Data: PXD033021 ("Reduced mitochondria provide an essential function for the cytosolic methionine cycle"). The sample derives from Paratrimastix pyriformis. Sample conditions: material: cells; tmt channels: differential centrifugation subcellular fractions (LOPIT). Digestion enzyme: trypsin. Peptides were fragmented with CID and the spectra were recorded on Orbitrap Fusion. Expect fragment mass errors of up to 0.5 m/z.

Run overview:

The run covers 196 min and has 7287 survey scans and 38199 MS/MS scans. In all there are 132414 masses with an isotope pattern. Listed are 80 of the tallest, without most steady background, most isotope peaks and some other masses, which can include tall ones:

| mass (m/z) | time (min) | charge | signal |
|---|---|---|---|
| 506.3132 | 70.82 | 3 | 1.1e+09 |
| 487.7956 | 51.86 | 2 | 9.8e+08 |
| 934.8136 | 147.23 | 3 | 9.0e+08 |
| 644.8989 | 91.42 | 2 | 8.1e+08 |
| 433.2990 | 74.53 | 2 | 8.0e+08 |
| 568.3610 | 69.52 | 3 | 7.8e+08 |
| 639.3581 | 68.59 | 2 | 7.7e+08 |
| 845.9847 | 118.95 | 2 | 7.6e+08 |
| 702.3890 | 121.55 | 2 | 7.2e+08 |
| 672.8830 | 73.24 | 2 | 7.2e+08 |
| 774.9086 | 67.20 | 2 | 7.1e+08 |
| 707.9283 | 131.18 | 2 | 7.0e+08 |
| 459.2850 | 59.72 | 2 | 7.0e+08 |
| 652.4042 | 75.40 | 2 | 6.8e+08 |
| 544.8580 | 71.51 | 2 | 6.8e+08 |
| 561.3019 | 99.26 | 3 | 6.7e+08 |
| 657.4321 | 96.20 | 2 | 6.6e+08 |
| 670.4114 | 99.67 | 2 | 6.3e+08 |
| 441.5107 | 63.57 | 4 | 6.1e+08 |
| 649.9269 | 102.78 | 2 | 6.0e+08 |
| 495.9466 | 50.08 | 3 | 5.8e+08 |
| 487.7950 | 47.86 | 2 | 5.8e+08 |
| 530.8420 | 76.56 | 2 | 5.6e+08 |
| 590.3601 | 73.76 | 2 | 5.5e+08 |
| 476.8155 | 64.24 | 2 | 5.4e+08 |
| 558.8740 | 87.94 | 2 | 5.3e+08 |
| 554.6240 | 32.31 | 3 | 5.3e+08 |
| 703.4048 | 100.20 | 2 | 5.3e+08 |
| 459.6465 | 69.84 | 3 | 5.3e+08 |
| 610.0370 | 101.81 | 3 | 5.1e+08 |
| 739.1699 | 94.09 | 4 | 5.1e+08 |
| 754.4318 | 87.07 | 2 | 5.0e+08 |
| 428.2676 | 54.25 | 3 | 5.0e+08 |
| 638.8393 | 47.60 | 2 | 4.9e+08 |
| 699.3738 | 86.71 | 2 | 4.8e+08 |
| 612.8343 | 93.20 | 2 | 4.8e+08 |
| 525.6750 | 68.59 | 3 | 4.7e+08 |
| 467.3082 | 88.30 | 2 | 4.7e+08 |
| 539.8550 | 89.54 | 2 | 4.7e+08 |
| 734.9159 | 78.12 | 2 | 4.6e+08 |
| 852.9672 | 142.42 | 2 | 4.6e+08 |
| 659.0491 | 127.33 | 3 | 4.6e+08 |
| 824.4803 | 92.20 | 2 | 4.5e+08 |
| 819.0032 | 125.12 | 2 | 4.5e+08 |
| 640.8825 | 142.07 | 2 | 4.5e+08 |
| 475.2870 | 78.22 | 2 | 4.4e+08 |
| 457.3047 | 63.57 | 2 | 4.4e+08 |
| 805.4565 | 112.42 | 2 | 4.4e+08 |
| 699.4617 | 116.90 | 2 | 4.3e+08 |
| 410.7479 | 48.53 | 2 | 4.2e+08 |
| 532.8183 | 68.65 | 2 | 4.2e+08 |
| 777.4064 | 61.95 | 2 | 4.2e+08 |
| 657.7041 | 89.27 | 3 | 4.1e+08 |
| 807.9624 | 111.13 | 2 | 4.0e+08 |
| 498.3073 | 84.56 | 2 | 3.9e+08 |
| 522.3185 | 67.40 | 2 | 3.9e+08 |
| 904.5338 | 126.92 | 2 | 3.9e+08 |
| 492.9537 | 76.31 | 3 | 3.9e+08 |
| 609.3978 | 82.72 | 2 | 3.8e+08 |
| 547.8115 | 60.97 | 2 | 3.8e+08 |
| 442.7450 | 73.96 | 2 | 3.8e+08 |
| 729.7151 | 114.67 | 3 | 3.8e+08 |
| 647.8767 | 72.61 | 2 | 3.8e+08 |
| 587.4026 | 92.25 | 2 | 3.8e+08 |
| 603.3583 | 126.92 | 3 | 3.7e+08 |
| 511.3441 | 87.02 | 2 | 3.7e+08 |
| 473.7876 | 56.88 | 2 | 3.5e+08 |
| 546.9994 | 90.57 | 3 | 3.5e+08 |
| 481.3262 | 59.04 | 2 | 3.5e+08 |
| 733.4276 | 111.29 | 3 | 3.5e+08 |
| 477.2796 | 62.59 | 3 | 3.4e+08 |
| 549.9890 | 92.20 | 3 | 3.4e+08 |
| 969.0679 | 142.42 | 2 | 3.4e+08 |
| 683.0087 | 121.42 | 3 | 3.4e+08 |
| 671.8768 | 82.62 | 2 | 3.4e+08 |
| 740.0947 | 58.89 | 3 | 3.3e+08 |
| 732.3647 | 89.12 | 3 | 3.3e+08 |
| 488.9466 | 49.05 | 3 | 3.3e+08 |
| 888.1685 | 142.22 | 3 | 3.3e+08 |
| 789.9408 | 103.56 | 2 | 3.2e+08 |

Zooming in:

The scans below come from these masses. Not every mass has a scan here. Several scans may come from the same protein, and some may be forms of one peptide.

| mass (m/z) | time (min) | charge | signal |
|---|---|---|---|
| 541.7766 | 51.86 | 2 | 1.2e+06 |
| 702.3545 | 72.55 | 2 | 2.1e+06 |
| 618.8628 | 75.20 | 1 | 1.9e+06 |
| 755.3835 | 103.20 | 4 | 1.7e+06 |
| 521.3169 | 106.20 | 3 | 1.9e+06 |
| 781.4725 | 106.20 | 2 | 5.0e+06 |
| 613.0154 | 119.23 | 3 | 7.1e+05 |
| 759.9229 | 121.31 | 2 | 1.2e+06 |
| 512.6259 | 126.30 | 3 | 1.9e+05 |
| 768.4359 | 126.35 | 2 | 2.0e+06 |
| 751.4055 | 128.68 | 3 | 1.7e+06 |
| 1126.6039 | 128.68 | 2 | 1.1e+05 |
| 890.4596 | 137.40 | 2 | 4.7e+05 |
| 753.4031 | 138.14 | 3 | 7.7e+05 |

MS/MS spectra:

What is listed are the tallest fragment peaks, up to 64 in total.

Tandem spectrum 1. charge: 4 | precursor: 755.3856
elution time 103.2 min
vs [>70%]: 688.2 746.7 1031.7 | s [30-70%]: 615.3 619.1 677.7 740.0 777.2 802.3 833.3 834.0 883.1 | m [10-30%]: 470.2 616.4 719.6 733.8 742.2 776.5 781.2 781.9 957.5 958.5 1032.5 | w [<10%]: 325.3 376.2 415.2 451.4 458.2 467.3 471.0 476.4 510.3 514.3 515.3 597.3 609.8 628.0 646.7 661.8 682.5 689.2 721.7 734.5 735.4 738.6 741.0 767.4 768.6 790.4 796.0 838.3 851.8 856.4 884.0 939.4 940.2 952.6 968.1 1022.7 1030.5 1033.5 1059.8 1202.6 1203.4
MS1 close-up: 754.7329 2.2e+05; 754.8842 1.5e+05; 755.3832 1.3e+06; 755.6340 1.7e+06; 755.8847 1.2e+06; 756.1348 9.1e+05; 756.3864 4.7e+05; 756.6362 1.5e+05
Candidate peptides: {"[+229.1629]-ANVTPGSTPSLVLDDC[+57.0215]NFHEC[+57.0215]VK[+229.1629]": 0.99}
Protein: Adaptor protein complex 4 (AP-4) (PAPYR_5907, A0ABQ8UJF9)
Explained peaks:
688.2: y15+++
1031.7: y15++
802.3: y19+++
615.3: b4
677.7: b12++
883.1: y12++
833.3: y11++
619.1: b11-H2O++
957.5: b8
719.6: y9++
958.5: b8 iso1
733.8: b13++
616.4: b4 iso1
721.7: y16+++
661.8: y8++
376.2: y1
628.0: b11++
451.4: y5++
514.3: b3
1030.5: y6-H2O
1202.6: y19++
415.2: b2
856.4: b7
1059.8: b18++
597.3: b4-H2O

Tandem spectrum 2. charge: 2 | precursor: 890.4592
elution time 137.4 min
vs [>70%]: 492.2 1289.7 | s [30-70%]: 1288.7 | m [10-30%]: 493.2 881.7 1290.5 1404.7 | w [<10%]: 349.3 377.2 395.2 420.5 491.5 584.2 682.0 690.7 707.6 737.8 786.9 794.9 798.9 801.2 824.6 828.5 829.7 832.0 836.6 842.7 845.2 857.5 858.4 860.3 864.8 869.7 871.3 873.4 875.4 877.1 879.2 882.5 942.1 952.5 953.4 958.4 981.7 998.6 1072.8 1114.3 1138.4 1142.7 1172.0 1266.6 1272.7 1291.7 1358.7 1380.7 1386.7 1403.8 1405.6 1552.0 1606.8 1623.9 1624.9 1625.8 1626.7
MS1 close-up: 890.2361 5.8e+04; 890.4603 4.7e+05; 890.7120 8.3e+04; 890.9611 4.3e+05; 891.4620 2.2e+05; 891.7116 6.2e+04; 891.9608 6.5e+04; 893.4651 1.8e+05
Candidate peptides: no peptide assigned

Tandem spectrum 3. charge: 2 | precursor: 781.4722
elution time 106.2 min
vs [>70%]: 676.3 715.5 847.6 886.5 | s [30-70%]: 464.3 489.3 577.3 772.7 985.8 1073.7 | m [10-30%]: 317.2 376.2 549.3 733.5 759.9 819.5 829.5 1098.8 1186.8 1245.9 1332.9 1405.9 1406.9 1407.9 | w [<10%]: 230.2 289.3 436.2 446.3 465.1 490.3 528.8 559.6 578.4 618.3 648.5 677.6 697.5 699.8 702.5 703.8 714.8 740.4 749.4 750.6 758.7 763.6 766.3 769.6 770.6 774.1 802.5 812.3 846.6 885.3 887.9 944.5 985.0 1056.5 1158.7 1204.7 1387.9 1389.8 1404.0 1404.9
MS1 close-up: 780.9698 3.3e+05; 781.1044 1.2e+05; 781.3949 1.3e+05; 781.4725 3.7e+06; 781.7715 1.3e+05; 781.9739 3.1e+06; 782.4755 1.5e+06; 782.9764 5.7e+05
Candidate peptides: {"[+229.1629]-SFLVGNPELK[+229.1629]": 0.99}
Protein: Adaptor protein complex 4 (AP-4) (PAPYR_5907, A0ABQ8UJF9)
Explained peaks:
715.5: y4
886.5: y6
847.6: b6
676.3: b4
577.3: b3
772.7: precursor-H2O++
985.8: y7
489.3: y2
464.3: b2
1073.7: b8
733.5: b5
376.2: y1
1098.8: y8
829.5: y5
1186.8: b9
549.3: a3
1245.9: y9
819.5: a6
317.2: b1
648.5: a4
436.2: a2
578.4: b3 iso1
618.3: y3
490.3: y2 iso1
1158.7: a9
944.5: b7
697.5: y4-H2O
289.3: a1
1056.5: b8-NH3
446.3: b2-H2O
465.1: b2 iso1

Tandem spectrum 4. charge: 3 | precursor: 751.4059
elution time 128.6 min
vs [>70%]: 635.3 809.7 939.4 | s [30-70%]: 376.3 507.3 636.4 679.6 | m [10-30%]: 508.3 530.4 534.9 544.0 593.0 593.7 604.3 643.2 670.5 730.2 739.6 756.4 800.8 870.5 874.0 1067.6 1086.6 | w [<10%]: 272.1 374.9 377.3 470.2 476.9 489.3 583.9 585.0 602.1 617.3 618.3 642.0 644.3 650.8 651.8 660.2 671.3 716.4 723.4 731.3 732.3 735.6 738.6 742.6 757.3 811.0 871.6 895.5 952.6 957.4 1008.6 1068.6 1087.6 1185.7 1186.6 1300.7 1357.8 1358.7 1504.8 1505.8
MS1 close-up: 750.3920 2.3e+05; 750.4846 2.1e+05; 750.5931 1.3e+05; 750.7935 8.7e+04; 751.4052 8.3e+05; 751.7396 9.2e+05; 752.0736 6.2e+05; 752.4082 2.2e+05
Candidate peptides: {"[+229.1629]-NGEIINSEVDGFIQMK[+229.1629]": 0.99}
Protein: Adaptor protein complex 4 (AP-4) (PAPYR_5907, A0ABQ8UJF9)
Explained peaks:
939.4: b15++ or b7-H2O
635.3: y3
809.7: b13++
507.3: y2
376.3: y1
679.6: b11++
636.4: y3 iso1
643.2: b4
593.7: b9++
870.5: b6
756.4: b5
670.5: b11-H2O++
508.3: y2 iso1
1086.6: b8
1067.6: y7
544.0: b8++
618.3: y3-NH3
1185.7: b9
377.3: y1 iso1
1087.6: b8 iso1
642.0: b10-H2O++
1068.6: y7 iso1
644.3: b4 iso1
871.6: b6 iso1
757.3: b5 iso1
583.9: y8++
1358.7: b11 iso1
952.6: y6
1186.6: b9 iso1
1357.8: b11
617.3: y3-H2O
374.9: y4++
1300.7: b10
476.9: y6++
957.4: b7
650.8: b10++
1504.8: b12
895.5: y5
489.3: y2-H2O
1505.8: b12 iso1

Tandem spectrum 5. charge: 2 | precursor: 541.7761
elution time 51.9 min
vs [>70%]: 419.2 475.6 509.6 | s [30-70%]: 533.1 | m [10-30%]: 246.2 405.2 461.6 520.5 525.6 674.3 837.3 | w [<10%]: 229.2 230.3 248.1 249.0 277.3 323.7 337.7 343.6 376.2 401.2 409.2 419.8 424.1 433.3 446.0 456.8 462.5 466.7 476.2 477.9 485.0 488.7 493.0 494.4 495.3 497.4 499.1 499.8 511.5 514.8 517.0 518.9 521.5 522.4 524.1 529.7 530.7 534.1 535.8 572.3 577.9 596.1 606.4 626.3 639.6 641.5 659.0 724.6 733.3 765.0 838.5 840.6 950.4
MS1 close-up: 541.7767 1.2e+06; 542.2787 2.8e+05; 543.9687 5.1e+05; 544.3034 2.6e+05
Candidate peptides: unidentified

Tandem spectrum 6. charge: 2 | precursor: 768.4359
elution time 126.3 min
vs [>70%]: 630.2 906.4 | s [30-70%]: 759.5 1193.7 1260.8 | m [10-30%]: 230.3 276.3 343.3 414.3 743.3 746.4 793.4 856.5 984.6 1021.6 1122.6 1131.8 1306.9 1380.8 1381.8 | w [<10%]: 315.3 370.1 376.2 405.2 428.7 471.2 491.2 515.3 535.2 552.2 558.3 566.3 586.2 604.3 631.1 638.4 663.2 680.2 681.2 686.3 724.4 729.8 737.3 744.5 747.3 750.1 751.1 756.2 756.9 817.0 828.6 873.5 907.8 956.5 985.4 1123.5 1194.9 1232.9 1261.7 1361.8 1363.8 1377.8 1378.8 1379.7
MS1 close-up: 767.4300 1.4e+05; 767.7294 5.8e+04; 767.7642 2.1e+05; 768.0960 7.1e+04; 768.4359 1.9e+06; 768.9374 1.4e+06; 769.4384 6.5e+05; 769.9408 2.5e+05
Candidate peptides: {"[+229.1629]-LATDLLQFETR": 0.99}
Protein: Cohesin complex subunit psm1 (PAPYR_10275, A0ABQ8UC22)
Explained peaks:
906.4: y7
630.2: b4
1193.7: y10
1260.8: b9
759.5: precursor-H2O++
276.3: y2
984.6: b7
743.3: b5
856.5: b6
343.3: b1
1122.6: y9
1131.8: b8
1021.6: y8
414.3: b2
793.4: y6
631.1: b4 iso1
515.3: b3
315.3: a1
552.2: y4
1361.8: b10
535.2: y4-NH3
1261.7: b9 iso1
1123.5: y9 iso1
744.5: b5 iso1
405.2: y3
828.6: a6

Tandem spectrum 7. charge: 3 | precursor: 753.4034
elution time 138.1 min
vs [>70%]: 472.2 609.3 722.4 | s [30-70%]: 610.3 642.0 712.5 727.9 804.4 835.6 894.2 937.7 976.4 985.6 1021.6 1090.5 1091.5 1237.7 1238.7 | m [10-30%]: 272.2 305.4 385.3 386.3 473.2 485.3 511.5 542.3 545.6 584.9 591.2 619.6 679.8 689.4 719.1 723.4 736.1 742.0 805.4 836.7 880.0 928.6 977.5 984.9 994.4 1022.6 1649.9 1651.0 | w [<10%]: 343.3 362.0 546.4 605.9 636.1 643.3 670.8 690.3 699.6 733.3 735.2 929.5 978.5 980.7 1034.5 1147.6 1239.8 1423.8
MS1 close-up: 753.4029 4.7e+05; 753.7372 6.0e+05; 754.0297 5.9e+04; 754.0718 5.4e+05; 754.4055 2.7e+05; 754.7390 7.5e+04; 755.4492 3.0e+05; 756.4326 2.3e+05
Candidate peptides: {"[+229.1629]-GVVGFDGDGGFWLIHSIPR": 0.99}
Protein: Deoxyribonuclease II family protein (PAPYR_1696, A0ABQ8UWP4)
Explained peaks:
609.3: y5
472.2: y4
722.4: y6
712.5: b12++
642.0: y11++
937.7: b16++
835.6: y7
1237.7: b11
894.2: b15++
976.4: b8
1238.7: b11 iso1
1090.5: b10
727.9: y13++
804.4: b6
610.3: y5 iso1
1021.6: y8
1091.5: b10 iso1
272.2: y2
994.4: b17++
723.4: y6 iso1
584.9: y9++
485.3: b3
511.5: y8++
1022.6: y8 iso1
545.6: b10++
928.6: b16-H2O++ or y17-NH3++
689.4: b5
977.5: b8 iso1
836.7: y7 iso1
305.4: y5++
542.3: b4
385.3: y3
805.4: b6 iso1
1649.9: b14
473.2: y4 iso1
591.2: y5-H2O
1651.0: b14 iso1
699.6: y12++
690.3: b5 iso1
1423.8: b12

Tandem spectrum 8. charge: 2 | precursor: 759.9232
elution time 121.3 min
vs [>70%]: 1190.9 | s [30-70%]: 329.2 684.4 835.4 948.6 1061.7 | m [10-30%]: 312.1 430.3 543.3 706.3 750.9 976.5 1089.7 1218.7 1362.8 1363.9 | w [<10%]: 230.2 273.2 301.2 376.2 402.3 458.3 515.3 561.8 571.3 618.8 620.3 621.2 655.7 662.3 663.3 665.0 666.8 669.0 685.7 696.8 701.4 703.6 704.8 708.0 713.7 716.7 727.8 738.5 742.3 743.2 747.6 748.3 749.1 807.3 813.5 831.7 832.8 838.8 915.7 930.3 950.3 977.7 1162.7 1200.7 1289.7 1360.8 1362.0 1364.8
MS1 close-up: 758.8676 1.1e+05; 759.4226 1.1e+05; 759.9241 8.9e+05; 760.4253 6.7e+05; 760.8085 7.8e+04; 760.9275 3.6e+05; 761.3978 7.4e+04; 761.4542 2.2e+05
Candidate peptides: {"[+229.1629]-AEIYELLEPGR": 0.99}
Protein: DNA ligase III (PAPYR_1228, A0ABQ8USF0)
Explained peaks:
1190.9: b8
329.2: y3
835.4: b5
684.4: y6
1061.7: b7
948.6: b6
430.3: b2
976.5: y8
706.3: b4
1089.7: y9
1218.7: y10
750.9: precursor-H2O++
543.3: b3
312.1: y3-NH3
813.5: y7
571.3: y5
301.2: b1
1162.7: a8
458.3: y4
402.3: a2
515.3: a3
273.2: a1
1200.7: y10-H2O

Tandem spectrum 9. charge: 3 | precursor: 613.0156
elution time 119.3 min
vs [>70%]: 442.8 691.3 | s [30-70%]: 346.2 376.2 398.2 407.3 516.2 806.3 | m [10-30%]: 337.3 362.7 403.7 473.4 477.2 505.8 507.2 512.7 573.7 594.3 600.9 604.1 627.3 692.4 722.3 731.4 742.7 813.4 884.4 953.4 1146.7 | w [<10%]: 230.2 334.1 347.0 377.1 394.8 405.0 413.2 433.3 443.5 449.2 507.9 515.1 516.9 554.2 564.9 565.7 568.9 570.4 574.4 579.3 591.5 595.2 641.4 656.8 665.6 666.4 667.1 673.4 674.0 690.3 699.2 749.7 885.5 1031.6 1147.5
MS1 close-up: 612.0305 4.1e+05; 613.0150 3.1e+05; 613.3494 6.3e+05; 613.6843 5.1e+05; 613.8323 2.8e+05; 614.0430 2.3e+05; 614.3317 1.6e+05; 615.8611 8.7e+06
Candidate peptides: {"[+229.1629]-VLGAATAAFDPSMK[+229.1629]": 0.99}
Protein: Ion-transporting P-type ATPase (PAPYR_4955, A0ABQ8ULM8)
Explained peaks:
442.8: b8++
691.3: y4
346.2: y4++
516.2: b9++
806.3: y5
376.2: y1
398.2: b7-H2O++
407.3: b7++
1146.7: b10
722.3: b13-H2O++
573.7: b10++
884.4: b8
813.4: b7
953.4: y6
507.2: y2
692.4: y4 iso1
594.3: y3
403.7: y5++
477.2: y6++
731.4: b13++
512.7: y7++
1147.5: b10 iso1
564.9: b10-H2O++
1031.6: b9
656.8: b12-H2O++
885.5: b8 iso1
673.4: y4-H2O
570.4: b4
377.1: y1 iso1
641.4: b5

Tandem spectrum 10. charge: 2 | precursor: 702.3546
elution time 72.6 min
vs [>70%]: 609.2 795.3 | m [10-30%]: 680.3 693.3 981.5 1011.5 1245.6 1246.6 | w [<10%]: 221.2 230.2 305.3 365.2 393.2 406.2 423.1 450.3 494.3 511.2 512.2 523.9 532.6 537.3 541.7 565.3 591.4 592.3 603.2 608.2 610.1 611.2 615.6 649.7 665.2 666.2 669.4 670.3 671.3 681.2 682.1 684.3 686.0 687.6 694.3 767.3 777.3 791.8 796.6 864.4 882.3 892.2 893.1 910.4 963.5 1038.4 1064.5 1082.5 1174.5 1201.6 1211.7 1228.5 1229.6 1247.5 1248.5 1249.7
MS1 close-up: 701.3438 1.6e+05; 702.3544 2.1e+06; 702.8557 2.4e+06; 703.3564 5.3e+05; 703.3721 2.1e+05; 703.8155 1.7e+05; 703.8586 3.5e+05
Candidate peptides: {"[+229.1629]-YTDGESVTFR": 0.99}
Protein: DNA double-strand break repair Rad50 ATPase (PAPYR_8031, A0ABQ8UBH2)
Explained peaks:
795.3: y7 or b5
609.2: y5 or b3
693.3: precursor-H2O++
1011.5: y9
981.5: b7
882.3: b6
393.2: b1
1082.5: b8
910.4: y8
1211.7: b9-H2O
963.5: b7-H2O
1064.5: b8-H2O
1229.6: b9
365.2: a1
864.4: b6-H2O
494.3: b2
406.2: y3-NH3

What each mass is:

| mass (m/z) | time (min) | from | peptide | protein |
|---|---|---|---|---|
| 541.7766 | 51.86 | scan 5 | not assigned | - |
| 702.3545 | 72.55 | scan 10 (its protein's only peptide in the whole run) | [+229.1629]-YTDGESVTFR | DNA double-strand break repair Rad50 ATPase (A0ABQ8UBH2) (rests on one peptide) |
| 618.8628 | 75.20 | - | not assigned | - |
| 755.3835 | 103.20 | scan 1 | [+229.1629]-ANVTPGSTPSLVLDDC[+57.0215]NFHEC[+57.0215]VK[+229.1629] | Adaptor protein complex 4 (AP-4) (A0ABQ8UJF9) |
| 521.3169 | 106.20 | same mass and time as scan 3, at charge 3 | [+229.1629]-SFLVGNPELK[+229.1629] | Adaptor protein complex 4 (AP-4) (A0ABQ8UJF9) |
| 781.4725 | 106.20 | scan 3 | [+229.1629]-SFLVGNPELK[+229.1629] | Adaptor protein complex 4 (AP-4) (A0ABQ8UJF9) |
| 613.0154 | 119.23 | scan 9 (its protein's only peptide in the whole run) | [+229.1629]-VLGAATAAFDPSMK[+229.1629] | Ion-transporting P-type ATPase (A0ABQ8ULM8) (rests on one peptide) |
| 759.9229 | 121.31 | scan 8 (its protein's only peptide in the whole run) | [+229.1629]-AEIYELLEPGR | DNA ligase III (A0ABQ8USF0) (rests on one peptide) |
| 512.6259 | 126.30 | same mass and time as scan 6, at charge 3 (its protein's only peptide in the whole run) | [+229.1629]-LATDLLQFETR | Cohesin complex subunit psm1 (A0ABQ8UC22) (rests on one peptide) |
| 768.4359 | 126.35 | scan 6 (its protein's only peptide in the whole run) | [+229.1629]-LATDLLQFETR | Cohesin complex subunit psm1 (A0ABQ8UC22) (rests on one peptide) |
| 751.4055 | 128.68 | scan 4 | [+229.1629]-NGEIINSEVDGFIQMK[+229.1629] | Adaptor protein complex 4 (AP-4) (A0ABQ8UJF9) |
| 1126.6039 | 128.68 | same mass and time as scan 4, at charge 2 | [+229.1629]-NGEIINSEVDGFIQMK[+229.1629] | Adaptor protein complex 4 (AP-4) (A0ABQ8UJF9) |
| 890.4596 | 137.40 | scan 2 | not assigned | - |
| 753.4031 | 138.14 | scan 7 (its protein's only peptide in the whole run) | [+229.1629]-GVVGFDGDGGFWLIHSIPR | Deoxyribonuclease II family protein (A0ABQ8UWP4) (rests on one peptide) |

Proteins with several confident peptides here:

- Scans 1, 3 and 4: 3 peptides of Adaptor protein complex 4 (AP-4) (PAPYR_5907, A0ABQ8UJF9). These scans cover residues 994-1019 and 1031-1053 of its 1212 residues.